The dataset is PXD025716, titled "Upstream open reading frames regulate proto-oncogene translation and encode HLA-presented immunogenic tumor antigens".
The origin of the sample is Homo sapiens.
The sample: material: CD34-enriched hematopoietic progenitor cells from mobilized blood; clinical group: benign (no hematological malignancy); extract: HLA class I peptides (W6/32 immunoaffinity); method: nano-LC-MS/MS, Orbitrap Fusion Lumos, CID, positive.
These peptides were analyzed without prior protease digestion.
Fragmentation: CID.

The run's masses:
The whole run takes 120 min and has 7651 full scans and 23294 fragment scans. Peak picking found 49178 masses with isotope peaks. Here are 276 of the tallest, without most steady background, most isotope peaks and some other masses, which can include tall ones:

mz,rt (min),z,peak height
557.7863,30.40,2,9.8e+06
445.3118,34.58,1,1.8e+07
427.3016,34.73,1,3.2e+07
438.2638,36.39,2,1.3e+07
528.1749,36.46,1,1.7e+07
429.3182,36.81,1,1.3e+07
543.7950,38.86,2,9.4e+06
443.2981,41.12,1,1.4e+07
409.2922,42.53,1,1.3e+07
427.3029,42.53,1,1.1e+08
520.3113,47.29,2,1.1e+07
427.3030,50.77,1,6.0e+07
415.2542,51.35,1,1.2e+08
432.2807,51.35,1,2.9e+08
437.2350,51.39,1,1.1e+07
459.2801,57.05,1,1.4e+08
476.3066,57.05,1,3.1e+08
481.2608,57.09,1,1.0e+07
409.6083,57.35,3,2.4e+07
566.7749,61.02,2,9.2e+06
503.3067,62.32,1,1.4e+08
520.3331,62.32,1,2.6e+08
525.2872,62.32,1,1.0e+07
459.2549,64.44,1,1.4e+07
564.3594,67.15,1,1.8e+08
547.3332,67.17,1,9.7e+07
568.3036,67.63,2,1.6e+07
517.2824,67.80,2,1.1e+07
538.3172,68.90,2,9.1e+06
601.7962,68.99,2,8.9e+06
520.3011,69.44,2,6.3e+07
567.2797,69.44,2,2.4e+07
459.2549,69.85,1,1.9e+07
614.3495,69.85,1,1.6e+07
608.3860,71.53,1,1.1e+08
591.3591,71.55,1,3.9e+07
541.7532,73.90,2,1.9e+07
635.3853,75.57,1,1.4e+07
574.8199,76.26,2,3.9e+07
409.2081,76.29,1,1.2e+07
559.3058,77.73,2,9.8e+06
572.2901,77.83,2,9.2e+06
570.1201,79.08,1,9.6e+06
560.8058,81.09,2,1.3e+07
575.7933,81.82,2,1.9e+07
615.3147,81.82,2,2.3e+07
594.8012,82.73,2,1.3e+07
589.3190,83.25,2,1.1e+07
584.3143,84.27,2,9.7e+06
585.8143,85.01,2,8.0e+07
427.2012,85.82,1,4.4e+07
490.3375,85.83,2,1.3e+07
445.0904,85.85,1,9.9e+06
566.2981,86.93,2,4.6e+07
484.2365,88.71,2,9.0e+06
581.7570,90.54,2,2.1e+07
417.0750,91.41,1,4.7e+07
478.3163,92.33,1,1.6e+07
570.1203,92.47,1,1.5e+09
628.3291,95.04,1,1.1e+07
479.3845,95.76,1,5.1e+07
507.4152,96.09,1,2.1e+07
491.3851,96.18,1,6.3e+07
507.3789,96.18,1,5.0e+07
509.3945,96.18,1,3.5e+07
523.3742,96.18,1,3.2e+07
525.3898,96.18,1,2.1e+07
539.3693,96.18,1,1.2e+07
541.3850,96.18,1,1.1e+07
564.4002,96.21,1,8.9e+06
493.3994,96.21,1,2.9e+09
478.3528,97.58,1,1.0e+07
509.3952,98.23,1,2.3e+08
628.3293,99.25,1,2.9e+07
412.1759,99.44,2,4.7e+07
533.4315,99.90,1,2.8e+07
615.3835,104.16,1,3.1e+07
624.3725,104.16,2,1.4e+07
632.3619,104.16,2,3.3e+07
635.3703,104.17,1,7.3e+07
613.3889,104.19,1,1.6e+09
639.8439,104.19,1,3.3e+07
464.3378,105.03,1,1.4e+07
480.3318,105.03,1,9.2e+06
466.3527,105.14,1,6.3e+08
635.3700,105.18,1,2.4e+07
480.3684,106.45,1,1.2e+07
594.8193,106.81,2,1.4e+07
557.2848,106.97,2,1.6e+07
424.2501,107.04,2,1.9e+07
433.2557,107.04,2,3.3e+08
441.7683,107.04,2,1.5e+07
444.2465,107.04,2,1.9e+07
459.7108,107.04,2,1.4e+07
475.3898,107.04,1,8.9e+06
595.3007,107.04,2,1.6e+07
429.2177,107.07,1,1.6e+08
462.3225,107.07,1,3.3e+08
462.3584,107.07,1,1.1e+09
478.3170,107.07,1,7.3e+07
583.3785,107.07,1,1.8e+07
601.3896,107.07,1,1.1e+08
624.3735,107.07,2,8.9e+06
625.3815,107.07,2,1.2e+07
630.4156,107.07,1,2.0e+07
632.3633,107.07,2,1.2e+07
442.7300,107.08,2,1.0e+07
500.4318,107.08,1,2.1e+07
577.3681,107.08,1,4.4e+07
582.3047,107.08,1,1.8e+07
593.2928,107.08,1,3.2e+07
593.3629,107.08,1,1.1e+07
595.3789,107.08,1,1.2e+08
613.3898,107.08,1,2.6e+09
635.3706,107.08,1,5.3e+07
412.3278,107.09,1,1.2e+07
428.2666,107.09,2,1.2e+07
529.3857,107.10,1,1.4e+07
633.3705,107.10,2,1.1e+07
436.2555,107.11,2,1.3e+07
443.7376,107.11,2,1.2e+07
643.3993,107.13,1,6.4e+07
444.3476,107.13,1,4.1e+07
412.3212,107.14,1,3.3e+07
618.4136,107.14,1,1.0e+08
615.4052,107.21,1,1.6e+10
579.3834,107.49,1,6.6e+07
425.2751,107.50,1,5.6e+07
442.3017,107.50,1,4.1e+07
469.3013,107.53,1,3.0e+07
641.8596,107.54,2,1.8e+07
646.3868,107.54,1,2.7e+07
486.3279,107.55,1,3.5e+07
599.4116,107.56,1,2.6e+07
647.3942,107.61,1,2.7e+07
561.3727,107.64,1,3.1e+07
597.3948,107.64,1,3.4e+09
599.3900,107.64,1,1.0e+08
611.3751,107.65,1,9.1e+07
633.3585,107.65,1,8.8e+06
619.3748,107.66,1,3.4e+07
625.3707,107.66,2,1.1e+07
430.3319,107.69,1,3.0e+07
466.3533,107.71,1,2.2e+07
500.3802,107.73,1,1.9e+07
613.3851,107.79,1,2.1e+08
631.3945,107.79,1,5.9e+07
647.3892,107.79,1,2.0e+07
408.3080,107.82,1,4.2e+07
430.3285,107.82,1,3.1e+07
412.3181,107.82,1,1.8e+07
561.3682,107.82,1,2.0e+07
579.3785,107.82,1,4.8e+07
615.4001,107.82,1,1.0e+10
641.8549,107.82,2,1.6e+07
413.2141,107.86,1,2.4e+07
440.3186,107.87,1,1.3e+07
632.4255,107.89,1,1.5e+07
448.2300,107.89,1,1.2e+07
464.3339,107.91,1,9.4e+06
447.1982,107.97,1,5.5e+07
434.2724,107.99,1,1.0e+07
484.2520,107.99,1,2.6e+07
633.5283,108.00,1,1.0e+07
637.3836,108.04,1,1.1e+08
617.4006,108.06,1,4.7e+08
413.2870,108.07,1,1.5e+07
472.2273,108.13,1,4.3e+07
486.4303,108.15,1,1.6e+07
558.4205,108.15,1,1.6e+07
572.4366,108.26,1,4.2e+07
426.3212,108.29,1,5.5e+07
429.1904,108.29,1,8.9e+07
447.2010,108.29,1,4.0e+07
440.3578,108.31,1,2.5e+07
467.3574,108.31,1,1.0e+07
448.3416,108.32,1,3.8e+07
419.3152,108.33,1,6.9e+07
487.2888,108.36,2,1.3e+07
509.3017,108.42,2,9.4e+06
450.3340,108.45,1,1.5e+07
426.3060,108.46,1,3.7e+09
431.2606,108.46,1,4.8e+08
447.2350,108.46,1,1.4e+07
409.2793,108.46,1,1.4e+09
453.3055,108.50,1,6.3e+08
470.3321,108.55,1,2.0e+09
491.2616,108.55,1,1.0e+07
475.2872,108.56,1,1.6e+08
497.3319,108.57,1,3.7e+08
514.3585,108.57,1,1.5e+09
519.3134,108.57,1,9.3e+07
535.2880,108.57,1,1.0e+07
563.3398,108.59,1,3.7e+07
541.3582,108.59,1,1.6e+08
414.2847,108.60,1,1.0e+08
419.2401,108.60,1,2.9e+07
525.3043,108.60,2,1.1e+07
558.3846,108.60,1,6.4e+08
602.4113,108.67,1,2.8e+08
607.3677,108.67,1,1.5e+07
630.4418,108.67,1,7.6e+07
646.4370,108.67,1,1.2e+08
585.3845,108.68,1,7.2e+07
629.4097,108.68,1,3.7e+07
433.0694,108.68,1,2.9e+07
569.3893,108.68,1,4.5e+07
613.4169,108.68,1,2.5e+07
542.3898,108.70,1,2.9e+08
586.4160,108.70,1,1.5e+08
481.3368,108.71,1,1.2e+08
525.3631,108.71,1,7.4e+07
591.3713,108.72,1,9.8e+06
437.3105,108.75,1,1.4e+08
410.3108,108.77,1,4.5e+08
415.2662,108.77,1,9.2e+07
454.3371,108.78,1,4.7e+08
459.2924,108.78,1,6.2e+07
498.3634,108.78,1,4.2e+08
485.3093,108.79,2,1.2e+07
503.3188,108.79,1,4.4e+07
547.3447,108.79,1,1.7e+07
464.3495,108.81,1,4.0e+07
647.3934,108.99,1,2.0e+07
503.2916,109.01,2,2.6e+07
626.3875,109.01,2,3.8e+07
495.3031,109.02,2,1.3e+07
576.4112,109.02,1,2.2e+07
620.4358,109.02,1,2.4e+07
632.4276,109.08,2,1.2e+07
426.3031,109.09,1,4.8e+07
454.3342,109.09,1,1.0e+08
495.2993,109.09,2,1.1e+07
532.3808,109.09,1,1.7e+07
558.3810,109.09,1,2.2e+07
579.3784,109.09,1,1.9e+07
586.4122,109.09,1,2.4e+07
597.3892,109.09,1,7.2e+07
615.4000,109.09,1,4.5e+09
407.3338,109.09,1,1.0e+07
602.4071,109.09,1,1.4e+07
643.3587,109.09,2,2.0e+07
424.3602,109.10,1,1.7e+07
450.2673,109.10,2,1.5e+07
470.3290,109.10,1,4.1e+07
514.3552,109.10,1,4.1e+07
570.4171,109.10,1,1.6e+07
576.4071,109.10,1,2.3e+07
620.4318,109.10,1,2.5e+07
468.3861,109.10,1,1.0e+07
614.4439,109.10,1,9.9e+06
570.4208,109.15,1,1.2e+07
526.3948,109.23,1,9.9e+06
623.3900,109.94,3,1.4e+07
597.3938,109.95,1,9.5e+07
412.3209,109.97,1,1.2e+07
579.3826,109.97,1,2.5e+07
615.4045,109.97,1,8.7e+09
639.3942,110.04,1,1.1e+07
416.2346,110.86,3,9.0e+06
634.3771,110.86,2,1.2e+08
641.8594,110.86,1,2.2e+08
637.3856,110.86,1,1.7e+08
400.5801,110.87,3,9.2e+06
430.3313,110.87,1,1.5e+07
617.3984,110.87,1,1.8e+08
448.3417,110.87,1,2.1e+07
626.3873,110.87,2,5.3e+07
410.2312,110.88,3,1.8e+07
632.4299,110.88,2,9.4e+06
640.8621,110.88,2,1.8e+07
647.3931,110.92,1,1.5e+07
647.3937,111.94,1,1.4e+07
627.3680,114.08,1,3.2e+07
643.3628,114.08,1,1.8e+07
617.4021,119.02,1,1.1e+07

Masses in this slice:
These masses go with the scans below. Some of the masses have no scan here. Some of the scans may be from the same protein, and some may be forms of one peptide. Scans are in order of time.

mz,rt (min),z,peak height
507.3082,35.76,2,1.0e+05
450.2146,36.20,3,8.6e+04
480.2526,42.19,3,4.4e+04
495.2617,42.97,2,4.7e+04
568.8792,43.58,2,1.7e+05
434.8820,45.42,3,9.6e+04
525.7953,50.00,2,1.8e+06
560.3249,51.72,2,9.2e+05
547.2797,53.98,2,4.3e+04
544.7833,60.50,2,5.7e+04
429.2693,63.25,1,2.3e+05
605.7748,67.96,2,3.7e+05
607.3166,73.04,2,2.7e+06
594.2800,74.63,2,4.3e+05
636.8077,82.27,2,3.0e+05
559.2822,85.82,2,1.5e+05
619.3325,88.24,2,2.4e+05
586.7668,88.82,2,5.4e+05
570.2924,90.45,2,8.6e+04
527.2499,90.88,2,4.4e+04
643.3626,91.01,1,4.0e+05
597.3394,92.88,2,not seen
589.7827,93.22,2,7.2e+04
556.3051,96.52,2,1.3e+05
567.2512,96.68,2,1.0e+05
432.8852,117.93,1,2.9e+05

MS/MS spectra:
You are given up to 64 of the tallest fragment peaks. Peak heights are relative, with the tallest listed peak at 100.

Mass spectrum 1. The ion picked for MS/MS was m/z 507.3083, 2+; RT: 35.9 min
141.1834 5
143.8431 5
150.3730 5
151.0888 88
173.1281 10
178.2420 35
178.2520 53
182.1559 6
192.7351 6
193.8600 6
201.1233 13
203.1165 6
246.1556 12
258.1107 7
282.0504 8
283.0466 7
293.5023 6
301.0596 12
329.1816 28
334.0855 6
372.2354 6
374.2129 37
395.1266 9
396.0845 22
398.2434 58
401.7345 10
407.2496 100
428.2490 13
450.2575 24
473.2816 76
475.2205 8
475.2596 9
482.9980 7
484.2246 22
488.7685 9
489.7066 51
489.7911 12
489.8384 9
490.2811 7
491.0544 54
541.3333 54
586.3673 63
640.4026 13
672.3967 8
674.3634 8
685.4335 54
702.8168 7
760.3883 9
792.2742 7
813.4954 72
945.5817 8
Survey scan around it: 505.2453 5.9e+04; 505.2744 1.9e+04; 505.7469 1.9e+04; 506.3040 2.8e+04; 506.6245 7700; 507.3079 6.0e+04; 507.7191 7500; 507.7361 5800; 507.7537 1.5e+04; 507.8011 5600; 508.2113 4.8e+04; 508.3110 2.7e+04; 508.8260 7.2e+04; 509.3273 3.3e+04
Labelled peaks: {"a2": 173.1281, "b2": 201.1233, "y2": 246.1556, "b3": 329.1816, "y3": 374.2129, "y7++": 407.2496, "b4": 428.2490, "y4": 473.2816, "b5": 541.3333, "y5": 586.3673, "b6": 640.4026, "y6": 685.4335, "y7": 813.4954}
First choice: TVQVIVQAR (near certain)
Source protein: Autophagy-related protein 13 (ATG13, O75143)

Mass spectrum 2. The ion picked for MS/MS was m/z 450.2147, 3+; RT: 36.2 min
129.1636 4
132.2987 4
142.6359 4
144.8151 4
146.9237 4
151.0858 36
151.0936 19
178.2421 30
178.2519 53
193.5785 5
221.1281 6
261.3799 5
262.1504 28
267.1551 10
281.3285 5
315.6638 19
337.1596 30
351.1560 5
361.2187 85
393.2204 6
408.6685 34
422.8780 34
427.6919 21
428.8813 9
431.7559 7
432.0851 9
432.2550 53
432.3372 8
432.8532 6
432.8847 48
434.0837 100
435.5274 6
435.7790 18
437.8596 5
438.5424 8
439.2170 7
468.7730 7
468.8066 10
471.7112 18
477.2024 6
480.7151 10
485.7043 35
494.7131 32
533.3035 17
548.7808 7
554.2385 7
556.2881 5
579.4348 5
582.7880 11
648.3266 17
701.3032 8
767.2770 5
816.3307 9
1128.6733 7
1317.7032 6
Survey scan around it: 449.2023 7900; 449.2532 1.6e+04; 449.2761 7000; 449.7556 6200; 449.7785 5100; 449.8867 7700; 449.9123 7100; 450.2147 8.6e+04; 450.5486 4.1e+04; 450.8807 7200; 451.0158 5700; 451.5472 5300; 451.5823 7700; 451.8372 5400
Labelled peaks: {"y2": 262.1504, "y5++": 267.1551, "y6-H2O++": 315.6638, "b5++": 351.1560, "y3": 361.2187, "b6++": 408.6685, "prec-CH4SO+++": 428.8813, "y4": 432.2550, "b8-H2O++": 485.7043, "b8++": 494.7131, "y5": 533.3035, "y9-H2O++": 548.7808, "b4": 554.2385, "y6": 648.3266, "b5": 701.3032, "b6": 816.3307}
First choice: SM(+15.99)RYFDTAVSR (near certain)
Source protein: HLA class I histocompatibility antigen, C alpha chain (HLA-C, P10321)

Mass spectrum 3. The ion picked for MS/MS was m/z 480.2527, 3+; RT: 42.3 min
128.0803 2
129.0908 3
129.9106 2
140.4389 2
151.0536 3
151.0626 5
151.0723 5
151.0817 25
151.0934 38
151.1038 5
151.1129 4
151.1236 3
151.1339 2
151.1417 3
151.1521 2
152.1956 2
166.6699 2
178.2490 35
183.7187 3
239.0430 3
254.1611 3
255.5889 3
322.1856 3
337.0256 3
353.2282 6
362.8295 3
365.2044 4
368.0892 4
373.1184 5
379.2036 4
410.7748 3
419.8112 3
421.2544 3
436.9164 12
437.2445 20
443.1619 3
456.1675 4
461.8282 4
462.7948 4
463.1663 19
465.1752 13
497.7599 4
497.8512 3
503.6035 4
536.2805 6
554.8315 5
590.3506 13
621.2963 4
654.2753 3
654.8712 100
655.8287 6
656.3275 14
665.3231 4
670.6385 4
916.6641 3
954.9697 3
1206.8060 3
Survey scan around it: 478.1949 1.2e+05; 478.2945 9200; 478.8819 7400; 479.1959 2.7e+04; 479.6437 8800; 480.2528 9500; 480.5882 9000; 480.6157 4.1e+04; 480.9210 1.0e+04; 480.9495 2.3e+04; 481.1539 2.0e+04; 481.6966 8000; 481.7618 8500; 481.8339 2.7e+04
Labelled peaks: {"y2": 322.1856, "b6-NH3++": 379.2036, "y3": 421.2544, "y4": 536.2805, "y10++": 655.8287, "y5": 665.3231}
First choice: KFRENVEDVFR (very likely)
Source protein: Rho-related GTP-binding protein RhoF (RHOF, Q9HBH0)

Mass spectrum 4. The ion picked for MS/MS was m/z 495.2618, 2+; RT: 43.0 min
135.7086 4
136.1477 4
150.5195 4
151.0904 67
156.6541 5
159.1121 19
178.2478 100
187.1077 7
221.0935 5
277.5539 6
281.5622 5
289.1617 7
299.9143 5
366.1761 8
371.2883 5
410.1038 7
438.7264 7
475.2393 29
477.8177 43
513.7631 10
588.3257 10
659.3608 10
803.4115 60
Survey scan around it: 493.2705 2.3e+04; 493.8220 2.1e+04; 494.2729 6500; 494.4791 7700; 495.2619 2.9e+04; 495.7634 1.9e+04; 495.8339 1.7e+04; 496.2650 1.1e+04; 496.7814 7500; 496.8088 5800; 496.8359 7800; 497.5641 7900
Labelled peaks: {"a2": 159.1121, "b2": 187.1077, "y2": 289.1617, "y3": 475.2393, "y4": 588.3257, "y5": 659.3608, "y7": 803.4115}
First choice: SVGSAIWNR (near certain)
Source protein: Phospholipid-transporting ATPase IA (ATP8A1, Q9Y2Q0)

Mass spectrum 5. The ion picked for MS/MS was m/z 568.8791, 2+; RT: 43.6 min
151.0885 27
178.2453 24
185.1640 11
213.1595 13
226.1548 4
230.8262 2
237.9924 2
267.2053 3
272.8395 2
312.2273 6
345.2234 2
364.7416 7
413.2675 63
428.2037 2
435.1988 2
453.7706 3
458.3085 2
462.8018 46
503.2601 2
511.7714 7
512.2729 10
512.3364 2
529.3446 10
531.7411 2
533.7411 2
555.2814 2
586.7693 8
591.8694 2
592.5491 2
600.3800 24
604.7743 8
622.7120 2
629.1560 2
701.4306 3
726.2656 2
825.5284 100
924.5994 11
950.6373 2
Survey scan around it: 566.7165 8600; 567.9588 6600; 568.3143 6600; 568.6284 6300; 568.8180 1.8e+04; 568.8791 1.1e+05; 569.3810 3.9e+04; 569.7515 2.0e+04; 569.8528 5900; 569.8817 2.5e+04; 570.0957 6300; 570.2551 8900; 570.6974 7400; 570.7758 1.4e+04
Labelled peaks: {"a2": 185.1640, "b2": 213.1595, "int(PK)": 226.1548, "b3": 312.2273, "y3": 345.2234, "y7++": 364.7416, "y8++": 413.2675, "y4": 458.3085, "y9++": 462.8018, "y10++": 512.3364, "y5": 529.3446, "y6": 600.3800, "y8": 825.5284, "y9": 924.5994}
First choice: IVVPKAAIVAR (near certain)
Source protein: Thioredoxin-interacting protein (TXNIP, Q9H3M7)

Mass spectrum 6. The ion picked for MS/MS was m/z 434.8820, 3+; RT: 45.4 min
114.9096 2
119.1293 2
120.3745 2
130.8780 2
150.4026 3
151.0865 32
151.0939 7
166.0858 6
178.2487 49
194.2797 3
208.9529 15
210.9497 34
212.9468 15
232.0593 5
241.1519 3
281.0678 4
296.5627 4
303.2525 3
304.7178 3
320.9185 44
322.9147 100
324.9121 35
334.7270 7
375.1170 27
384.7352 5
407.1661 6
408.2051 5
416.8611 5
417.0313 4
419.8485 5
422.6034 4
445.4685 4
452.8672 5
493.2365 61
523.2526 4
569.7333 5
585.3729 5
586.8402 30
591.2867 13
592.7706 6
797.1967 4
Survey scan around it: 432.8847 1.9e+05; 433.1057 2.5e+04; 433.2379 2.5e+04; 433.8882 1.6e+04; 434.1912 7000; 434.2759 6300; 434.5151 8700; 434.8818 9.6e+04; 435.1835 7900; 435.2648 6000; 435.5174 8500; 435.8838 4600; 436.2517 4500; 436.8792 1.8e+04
Labelled peaks: none made
First choice: unknown

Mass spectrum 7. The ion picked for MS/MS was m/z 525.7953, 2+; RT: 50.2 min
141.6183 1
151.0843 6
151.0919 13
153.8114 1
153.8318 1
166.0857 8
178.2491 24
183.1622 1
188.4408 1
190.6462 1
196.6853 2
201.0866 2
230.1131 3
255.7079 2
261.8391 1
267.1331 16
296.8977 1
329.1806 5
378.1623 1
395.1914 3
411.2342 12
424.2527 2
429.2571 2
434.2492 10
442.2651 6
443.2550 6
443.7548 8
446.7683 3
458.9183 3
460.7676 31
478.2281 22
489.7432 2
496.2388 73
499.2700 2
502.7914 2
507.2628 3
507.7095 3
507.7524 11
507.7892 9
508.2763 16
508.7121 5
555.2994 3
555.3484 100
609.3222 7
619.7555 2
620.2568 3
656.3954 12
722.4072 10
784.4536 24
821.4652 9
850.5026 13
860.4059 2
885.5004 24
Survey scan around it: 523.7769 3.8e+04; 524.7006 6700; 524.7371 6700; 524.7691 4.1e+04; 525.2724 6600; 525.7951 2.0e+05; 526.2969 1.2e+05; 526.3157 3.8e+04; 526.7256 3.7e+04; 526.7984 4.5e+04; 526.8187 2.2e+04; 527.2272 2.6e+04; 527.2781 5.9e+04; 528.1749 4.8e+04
Labelled peaks: {"y1": 166.0857, "b2": 201.0866, "int(TQ)": 230.1131, "y2": 267.1331, "b3": 329.1806, "y3-NH3": 378.1623, "y3": 395.1914, "b4-H2O": 424.2527, "b8-H2O++": 434.2492, "b4": 442.2651, "b8++": 443.2550, "y4-H2O": 478.2281, "y4": 496.2388, "b5": 555.3484, "y5": 609.3222, "b6": 656.3954, "y6": 722.4072, "b7": 784.4536, "y7": 850.5026, "b8": 885.5004}
First choice: AEKLITQTF (near certain)
Source protein: Nuclear migration protein nudC (NUDC, Q9Y266)

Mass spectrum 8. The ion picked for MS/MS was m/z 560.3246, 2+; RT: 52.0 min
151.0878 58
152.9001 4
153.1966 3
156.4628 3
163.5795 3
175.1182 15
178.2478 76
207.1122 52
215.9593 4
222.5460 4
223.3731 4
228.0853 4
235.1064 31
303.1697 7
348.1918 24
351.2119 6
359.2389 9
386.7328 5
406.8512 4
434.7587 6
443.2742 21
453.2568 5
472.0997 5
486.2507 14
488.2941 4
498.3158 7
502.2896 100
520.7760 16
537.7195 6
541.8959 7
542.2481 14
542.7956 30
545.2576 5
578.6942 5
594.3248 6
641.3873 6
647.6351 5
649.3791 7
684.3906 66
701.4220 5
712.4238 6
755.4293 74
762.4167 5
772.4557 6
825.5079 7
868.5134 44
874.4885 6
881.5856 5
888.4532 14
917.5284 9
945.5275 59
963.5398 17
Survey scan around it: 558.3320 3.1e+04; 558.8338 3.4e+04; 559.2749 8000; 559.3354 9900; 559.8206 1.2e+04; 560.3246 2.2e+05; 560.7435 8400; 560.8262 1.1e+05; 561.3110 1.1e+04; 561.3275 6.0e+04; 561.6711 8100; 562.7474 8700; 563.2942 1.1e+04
Labelled peaks: {"y1": 175.1182, "a2": 207.1122, "b2": 235.1064, "b3": 348.1918, "y5++": 351.2119, "y3": 359.2389, "y6++": 386.7328, "y7-NH3++": 434.7587, "y7++": 443.2742, "y4-NH3": 498.3158, "y5-NH3": 684.3906, "y5": 701.4220, "y6-NH3": 755.4293, "y6": 772.4557, "y7-NH3": 868.5134, "b7": 874.4885, "a8": 917.5284, "b8": 945.5275}
First choice: AYLAWRLAR (near certain)
Source protein: Enoyl-CoA delta isomerase 2 (ECI2, O75521)

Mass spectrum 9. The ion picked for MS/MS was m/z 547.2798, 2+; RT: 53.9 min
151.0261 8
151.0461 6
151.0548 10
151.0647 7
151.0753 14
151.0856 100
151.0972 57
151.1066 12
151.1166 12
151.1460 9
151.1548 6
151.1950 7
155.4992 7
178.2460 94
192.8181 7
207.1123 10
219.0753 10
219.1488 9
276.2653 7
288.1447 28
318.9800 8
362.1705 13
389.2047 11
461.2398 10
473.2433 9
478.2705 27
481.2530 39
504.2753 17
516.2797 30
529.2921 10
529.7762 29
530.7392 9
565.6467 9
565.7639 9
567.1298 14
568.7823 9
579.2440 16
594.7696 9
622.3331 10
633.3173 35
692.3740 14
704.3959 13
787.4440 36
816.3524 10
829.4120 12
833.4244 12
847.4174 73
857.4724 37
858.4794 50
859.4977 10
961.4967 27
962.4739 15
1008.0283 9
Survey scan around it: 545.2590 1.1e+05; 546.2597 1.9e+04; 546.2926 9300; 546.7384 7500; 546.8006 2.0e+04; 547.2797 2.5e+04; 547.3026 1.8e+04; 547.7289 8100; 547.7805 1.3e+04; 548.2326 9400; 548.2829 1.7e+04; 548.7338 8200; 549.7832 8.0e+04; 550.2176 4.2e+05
Labelled peaks: {"a2": 219.1488, "b3": 362.1705, "b4": 461.2398, "y4": 504.2753, "y5": 633.3173, "y7-H2O": 829.4120, "b7": 833.4244, "y7": 847.4174, "b8": 962.4739}
First choice: VFDVESREL (near certain)
Source protein: Ras-related GTP-binding protein A (RRAGA, Q7L523) (or a close relative)

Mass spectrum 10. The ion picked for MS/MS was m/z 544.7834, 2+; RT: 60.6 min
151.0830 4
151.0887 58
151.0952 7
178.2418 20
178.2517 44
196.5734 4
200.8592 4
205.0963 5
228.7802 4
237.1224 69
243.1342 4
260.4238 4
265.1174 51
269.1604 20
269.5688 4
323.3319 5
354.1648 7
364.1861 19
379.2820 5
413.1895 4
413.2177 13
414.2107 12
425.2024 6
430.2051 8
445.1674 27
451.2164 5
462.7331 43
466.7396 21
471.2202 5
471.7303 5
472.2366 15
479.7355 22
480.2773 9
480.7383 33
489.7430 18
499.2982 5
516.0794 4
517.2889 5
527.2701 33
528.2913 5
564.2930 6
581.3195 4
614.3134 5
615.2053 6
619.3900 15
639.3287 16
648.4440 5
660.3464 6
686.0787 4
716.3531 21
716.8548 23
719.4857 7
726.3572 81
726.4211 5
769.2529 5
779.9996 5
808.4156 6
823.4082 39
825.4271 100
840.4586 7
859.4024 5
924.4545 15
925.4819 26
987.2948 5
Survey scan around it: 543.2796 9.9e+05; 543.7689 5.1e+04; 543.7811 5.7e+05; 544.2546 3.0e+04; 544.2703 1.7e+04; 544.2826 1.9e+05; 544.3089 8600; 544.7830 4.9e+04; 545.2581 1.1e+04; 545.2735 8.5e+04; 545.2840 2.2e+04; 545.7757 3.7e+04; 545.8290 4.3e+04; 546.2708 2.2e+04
Labelled peaks: {"a2": 237.1224, "b2": 265.1174, "b3": 364.1861, "b4": 451.2164, "b8++": 462.7331, "y4-NH3": 564.2930, "y4": 581.3195, "b8": 924.4545}
First choice: TYVSGM(+15.99)LRF-(-0.98) (very likely)
Source protein: Cholinephosphotransferase 1 (CHPT1, Q8WUD6)

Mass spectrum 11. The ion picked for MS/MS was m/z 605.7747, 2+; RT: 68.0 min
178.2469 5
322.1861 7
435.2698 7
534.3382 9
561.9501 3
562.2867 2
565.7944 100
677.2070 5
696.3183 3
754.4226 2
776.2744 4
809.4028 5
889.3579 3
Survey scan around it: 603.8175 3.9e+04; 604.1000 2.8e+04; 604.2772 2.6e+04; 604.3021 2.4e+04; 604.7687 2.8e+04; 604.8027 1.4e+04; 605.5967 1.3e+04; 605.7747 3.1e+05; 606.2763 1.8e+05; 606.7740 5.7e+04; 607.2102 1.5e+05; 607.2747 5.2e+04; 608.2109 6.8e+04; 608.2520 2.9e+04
Labelled peaks: {"y2": 322.1861, "y4": 534.3382, "b6": 677.2070, "b8": 889.3579}
First choice: GECEEEIVRF (toss-up)
Source protein: Interferon-related developmental regulator 2 (IFRD2, Q12894), if the peptide is right

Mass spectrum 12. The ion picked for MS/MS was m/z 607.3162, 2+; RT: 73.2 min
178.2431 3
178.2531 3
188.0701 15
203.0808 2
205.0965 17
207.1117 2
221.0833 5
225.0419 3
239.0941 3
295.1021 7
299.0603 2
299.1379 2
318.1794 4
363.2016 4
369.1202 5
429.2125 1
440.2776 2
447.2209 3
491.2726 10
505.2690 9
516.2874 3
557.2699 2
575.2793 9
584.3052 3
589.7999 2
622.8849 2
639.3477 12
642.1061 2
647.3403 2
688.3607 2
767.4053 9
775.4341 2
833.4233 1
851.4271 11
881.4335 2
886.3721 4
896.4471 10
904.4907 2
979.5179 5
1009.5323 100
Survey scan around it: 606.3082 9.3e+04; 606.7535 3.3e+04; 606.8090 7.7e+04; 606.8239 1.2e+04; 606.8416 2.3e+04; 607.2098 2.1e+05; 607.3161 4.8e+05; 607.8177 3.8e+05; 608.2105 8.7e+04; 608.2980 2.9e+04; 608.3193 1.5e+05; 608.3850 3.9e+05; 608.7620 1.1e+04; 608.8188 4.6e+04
Labelled peaks: {"y1": 205.0965, "a2": 207.1117, "y2": 318.1794, "b3": 363.2016, "y3-H2O": 429.2125, "y3": 447.2209, "b8++": 505.2690, "y4-H2O": 557.2699, "y4": 575.2793, "b5": 639.3477, "y5": 688.3607, "b6": 767.4053, "y6-H2O": 833.4233, "y6": 851.4271, "b7": 896.4471, "y7": 979.5179, "b8": 1009.5323}
First choice: AYKYIQELW (near certain)
Source protein: Large ribosomal subunit protein eL15 (RPL15, P61313)

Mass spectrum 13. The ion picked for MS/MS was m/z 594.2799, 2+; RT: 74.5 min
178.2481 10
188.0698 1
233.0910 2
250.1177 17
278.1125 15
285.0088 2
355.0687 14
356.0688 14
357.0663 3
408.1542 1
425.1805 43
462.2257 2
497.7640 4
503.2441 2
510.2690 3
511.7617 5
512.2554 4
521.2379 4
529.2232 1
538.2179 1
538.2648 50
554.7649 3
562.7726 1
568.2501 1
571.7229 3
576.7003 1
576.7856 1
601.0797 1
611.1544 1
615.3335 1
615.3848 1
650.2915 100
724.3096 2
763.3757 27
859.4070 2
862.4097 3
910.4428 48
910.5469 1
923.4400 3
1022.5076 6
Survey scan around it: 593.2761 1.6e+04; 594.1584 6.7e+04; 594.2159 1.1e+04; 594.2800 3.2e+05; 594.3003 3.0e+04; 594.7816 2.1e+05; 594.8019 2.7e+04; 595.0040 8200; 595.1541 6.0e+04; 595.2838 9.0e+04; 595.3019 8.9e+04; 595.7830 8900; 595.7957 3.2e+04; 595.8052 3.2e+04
Labelled peaks: {"a2": 250.1177, "b2": 278.1125, "b3-NH3": 408.1542, "b3": 425.1805, "a4": 510.2690, "b4-NH3": 521.2379, "b4": 538.2648, "y5": 650.2915, "y6": 763.3757, "b7": 859.4070, "y7": 910.4428}
First choice: NYFIPSHYF (near certain)
Source protein: E3 ubiquitin-protein ligase SHPRH (SHPRH, Q149N8)

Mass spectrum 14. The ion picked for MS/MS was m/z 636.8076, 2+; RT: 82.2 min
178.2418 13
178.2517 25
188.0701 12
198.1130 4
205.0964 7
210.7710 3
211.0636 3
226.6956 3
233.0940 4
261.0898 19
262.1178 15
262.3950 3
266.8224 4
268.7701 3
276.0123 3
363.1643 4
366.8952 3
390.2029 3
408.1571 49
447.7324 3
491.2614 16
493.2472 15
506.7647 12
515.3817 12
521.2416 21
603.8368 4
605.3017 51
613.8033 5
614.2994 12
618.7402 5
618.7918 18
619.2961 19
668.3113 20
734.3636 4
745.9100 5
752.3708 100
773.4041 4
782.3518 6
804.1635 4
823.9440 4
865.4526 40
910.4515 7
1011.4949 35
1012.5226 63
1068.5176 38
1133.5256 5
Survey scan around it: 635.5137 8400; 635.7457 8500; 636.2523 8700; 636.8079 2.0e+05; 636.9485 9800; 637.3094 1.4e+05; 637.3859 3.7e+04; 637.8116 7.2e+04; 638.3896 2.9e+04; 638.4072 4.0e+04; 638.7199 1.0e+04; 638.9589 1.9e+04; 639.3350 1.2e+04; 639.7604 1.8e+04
Labelled peaks: {"y1": 205.0964, "a2": 233.0940, "b2": 261.0898, "y2": 262.1178, "y3": 363.1643, "int(EFL)": 390.2029, "b3": 408.1571, "y4": 491.2614, "a4": 493.2472, "y8++": 506.7647, "b4": 521.2416, "y5": 605.3017, "b5": 668.3113, "y6-H2O": 734.3636, "y6": 752.3708, "b6": 782.3518, "y7": 865.4526, "b7": 910.4515, "b8": 1011.4949, "y8": 1012.5226, "b9": 1068.5176}
First choice: MEFLFNKTGW (near certain)
Source protein: Dolichyl-diphosphooligosaccharide--protein glycosyltransferase subunit MAGT1 (MAGT1, Q9H0U3)

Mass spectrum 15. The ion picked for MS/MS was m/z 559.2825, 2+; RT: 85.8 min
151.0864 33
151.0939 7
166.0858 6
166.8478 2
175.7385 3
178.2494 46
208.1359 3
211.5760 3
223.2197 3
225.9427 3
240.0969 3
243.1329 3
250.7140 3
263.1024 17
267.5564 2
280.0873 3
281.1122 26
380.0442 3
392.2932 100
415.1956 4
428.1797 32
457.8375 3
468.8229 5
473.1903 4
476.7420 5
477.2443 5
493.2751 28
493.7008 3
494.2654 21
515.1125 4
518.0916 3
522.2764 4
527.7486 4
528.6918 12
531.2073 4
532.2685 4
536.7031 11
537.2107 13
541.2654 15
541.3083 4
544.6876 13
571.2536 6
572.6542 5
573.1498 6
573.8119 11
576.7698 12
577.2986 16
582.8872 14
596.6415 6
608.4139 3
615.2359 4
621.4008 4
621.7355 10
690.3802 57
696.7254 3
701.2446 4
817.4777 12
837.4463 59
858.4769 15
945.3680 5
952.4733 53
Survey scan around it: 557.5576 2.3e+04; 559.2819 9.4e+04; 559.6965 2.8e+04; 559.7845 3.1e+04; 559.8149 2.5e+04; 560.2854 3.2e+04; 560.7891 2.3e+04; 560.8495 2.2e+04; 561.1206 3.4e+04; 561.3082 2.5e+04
Labelled peaks: {"y1": 166.0858, "y2-H2O": 263.1024, "y2": 281.1122, "y3": 428.1797, "b8++": 476.7420, "b8++ 13C": 477.2443, "y4": 541.2654, "b5": 577.2986, "b6": 690.3802, "b7": 837.4463, "b8": 952.4733}
First choice: KYGDIIFDF (near certain)
Source protein: WASH complex subunit 5 (WASHC5, Q12768)

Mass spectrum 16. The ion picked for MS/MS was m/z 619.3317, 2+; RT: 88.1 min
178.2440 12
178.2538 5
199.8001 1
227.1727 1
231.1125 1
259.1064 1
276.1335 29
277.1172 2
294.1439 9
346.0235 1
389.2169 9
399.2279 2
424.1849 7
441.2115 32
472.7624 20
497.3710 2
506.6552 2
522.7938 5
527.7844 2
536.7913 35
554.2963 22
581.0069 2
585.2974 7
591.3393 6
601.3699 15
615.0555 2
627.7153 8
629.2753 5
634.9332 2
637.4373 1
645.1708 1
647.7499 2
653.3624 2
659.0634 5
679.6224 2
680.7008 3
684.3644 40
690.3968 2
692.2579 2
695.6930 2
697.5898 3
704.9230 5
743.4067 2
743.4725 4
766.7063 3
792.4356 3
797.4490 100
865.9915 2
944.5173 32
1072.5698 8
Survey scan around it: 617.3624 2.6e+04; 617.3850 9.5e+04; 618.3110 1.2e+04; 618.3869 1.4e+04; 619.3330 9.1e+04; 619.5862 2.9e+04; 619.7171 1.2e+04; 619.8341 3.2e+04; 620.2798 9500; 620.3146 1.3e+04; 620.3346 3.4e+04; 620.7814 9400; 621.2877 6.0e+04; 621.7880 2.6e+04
Labelled peaks: {"y2-H2O": 276.1335, "y2-NH3": 277.1172, "y2": 294.1439, "int(IFQ)": 389.2169, "b7++": 399.2279, "y3-NH3": 424.1849, "y3": 441.2115, "b8++": 472.7624, "b9-H2O++": 527.7844, "b9++": 536.7913, "y4": 554.2963, "b5": 585.2974, "y5": 653.3624, "b6": 684.3644, "b7": 797.4490, "b8": 944.5173, "b9": 1072.5698}
First choice: READLVIFQF (near certain)
Source protein: Ribosyldihydronicotinamide dehydrogenase [quinone] (NQO2, P16083)

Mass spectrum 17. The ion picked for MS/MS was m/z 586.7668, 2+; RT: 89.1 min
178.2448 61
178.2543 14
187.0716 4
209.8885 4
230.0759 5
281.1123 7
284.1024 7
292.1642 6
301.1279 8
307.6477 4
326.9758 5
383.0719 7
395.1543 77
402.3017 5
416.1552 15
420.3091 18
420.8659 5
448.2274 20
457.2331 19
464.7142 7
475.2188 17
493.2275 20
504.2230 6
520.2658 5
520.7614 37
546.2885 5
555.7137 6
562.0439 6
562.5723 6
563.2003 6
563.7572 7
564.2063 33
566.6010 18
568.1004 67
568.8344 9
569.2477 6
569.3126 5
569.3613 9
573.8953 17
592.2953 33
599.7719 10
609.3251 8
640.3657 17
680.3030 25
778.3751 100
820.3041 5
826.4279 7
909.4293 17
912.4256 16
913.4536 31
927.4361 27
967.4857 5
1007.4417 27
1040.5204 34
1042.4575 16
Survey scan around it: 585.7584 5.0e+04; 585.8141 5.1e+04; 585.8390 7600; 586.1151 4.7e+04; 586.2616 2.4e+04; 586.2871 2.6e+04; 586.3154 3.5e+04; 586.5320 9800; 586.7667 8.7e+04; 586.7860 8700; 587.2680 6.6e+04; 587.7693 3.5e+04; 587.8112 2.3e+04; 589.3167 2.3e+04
Labelled peaks: {"y2": 281.1123, "y3": 395.1543, "int(WND)": 416.1552, "b4-H2O": 475.2188, "b4": 493.2275, "y4-NH3": 564.2063, "b5": 592.2953, "y5": 680.3030, "b6": 778.3751, "b8": 1007.4417}
First choice: TYVEVWNDF (near certain)
Source protein: R3H domain-containing protein 4 (R3HDM4, Q96D70)

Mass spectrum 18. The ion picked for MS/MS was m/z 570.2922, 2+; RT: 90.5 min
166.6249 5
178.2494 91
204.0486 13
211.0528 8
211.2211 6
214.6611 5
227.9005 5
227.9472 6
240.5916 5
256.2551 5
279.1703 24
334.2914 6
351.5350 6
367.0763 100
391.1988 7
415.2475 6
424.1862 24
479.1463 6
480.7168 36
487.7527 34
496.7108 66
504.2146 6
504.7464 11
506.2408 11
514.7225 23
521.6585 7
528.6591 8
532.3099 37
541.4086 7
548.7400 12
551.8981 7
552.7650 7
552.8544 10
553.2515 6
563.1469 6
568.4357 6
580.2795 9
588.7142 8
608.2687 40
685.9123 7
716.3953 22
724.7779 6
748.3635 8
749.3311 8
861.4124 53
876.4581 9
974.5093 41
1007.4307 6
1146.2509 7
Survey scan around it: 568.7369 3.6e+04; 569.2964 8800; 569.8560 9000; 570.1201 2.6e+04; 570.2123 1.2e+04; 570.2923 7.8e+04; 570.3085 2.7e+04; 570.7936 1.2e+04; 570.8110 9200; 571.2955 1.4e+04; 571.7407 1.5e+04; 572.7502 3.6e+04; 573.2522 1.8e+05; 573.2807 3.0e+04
Labelled peaks: {"y2": 279.1703, "b3": 424.1862, "y5": 532.3099, "a5": 580.2795, "b5": 608.2687, "y7": 716.3953, "b8": 861.4124}
First choice: PYYPSPGVLF (very likely)
Source protein: Heterochromatin protein 1-binding protein 3 (HP1BP3, Q5SSJ5)

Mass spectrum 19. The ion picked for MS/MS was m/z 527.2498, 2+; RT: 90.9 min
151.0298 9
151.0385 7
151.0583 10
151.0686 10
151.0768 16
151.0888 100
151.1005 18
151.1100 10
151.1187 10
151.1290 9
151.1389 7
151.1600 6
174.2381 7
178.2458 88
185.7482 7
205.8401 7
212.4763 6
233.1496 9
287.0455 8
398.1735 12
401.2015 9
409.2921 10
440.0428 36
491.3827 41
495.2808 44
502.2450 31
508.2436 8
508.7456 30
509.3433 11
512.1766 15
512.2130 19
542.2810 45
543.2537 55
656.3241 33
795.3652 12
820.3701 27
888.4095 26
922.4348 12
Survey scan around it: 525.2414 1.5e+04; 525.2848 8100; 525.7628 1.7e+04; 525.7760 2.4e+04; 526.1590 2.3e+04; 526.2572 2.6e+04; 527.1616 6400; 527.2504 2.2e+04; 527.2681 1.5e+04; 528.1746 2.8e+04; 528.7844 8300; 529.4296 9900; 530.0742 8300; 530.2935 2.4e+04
Labelled peaks: {"y3": 398.1735, "y4": 512.2130, "b5": 542.2810, "b6": 656.3241, "b8": 888.4095}
First choice: AEDILNTMF (very likely)
Source protein: Protein flightless-1 homolog (FLII, Q13045)

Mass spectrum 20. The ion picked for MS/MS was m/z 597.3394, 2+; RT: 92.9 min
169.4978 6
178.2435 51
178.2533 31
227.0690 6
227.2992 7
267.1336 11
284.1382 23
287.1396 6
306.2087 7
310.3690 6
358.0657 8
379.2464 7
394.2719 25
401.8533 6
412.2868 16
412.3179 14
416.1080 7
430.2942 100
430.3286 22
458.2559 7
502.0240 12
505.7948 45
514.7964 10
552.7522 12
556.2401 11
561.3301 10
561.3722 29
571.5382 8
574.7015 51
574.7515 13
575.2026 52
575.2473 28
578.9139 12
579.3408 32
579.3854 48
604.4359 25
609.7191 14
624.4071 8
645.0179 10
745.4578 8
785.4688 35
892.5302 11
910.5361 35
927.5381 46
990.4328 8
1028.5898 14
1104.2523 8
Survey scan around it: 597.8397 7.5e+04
Labelled peaks: {"y2": 267.1336, "b2": 284.1382, "b9-H2O++": 505.7948, "b9++": 514.7964, "y7-H2O": 745.4578, "b6": 785.4688, "y8-H2O": 892.5302, "y8": 910.5361, "b8": 927.5381, "b9": 1028.5898}
First choice: PWFKIIAATF (very likely)
Source protein: Isopentenyl-diphosphate Delta-isomerase 1 (IDI1, Q13907)

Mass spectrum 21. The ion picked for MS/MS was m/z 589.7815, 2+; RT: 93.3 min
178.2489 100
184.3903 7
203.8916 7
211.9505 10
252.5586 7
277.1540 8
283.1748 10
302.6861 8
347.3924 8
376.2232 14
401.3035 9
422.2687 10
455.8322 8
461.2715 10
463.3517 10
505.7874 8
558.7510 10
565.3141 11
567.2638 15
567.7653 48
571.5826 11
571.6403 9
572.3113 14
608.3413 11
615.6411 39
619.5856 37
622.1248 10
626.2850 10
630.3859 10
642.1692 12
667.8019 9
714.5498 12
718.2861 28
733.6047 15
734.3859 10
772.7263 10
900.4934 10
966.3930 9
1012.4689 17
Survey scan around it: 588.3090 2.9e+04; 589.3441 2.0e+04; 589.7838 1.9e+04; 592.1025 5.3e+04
Labelled peaks: {"b2": 277.1540, "b4": 461.2715, "b5": 608.3413, "y6": 718.2861}
First choice: IYAIFGM(+15.99)SNF (very likely)
Source protein: Sodium channel protein type 9 subunit alpha (SCN9A, Q15858) (or a close relative)

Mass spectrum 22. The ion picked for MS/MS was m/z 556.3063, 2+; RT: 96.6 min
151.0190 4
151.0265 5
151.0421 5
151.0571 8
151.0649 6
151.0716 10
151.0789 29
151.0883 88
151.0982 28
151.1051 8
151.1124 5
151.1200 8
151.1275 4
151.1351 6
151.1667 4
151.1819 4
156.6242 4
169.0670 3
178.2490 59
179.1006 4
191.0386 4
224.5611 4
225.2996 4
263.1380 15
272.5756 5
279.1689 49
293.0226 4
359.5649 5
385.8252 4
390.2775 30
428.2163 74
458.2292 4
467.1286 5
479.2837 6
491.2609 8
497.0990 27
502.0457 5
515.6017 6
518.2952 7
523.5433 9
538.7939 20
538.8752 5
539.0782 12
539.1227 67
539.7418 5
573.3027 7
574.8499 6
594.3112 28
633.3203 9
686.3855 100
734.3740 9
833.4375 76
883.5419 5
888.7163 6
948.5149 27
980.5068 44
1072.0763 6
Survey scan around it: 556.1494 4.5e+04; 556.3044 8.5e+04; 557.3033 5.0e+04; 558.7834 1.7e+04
Labelled peaks: {"y2": 279.1689, "y4": 479.2837, "b4": 518.2952, "y5": 594.3112, "b5": 633.3203, "b6": 734.3740, "b7": 833.4375, "b8": 980.5068}
First choice: LYLQDTVFL (near certain)
Source protein: Cholinephosphotransferase 1 (CHPT1, Q8WUD6)
Probably mixed in: VYNPVIYVF (2+), giving b2 263.1380, y3 428.2163, b5 573.3027, b6 686.3855, b8 948.5149

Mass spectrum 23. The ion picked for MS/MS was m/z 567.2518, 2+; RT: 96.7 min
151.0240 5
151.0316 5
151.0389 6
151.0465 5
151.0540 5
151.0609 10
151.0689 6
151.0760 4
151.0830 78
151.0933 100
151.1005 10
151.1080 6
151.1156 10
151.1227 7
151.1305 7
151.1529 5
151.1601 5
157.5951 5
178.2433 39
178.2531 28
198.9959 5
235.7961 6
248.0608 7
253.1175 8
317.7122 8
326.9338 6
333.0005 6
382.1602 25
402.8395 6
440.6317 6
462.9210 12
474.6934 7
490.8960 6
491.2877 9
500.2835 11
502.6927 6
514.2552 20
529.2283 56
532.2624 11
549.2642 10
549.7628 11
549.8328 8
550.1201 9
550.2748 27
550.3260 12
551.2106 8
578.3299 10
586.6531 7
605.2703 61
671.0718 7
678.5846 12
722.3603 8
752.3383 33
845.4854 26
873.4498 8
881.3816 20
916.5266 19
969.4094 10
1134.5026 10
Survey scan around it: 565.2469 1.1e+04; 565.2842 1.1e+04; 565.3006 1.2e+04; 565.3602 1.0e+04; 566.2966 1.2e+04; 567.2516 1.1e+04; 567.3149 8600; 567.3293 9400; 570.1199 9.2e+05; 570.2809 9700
Labelled peaks: {"y2": 253.1175, "y3": 382.1602, "y4": 529.2283, "b5": 605.2703, "b6": 752.3383, "b7": 881.3816}
First choice: PYASWFESF (very likely)
Source protein: Acrosin-binding protein (ACRBP, Q8NEB7)

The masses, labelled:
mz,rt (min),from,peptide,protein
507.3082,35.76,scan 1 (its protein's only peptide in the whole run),TVQVIVQAR,ATG13 (rests on one peptide)
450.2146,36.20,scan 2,SM(+15.99)RYFDTAVSR,HLA-C
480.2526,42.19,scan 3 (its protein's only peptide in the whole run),KFRENVEDVFR,RHOF (rests on one peptide)
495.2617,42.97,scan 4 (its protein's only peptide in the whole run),SVGSAIWNR,ATP8A1 (rests on one peptide)
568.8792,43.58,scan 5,IVVPKAAIVAR,TXNIP
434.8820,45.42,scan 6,unassigned,-
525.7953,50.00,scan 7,AEKLITQTF,NUDC
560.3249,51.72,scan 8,AYLAWRLAR,ECI2
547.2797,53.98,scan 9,VFDVESREL,RRAGA (or a close relative)
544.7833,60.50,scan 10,TYVSGM(+15.99)LRF-(-0.98),CHPT1
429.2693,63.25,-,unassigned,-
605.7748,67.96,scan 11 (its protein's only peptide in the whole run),GECEEEIVRF (uncertain),"IFRD2, if the peptide is right (rests on one peptide)"
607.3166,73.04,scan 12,AYKYIQELW,RPL15
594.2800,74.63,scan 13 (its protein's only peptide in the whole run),NYFIPSHYF,SHPRH (rests on one peptide)
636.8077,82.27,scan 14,MEFLFNKTGW,MAGT1
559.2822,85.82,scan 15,KYGDIIFDF,WASHC5
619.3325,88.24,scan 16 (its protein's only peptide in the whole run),READLVIFQF,NQO2 (rests on one peptide)
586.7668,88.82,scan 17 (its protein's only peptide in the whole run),TYVEVWNDF,R3HDM4 (rests on one peptide)
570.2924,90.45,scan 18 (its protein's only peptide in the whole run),PYYPSPGVLF,HP1BP3 (rests on one peptide)
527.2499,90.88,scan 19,AEDILNTMF,FLII
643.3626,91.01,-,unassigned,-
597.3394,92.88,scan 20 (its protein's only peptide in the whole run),PWFKIIAATF,IDI1 (rests on one peptide)
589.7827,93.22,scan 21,IYAIFGM(+15.99)SNF,SCN9A (or a close relative)
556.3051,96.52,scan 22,LYLQDTVFL,CHPT1
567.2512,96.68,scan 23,PYASWFESF,ACRBP
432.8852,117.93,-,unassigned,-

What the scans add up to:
- Scans 10 and 22: 2 peptides of Cholinephosphotransferase 1 (CHPT1, Q8WUD6). These scans cover residues 178-186 and 322-330 of its 406 residues.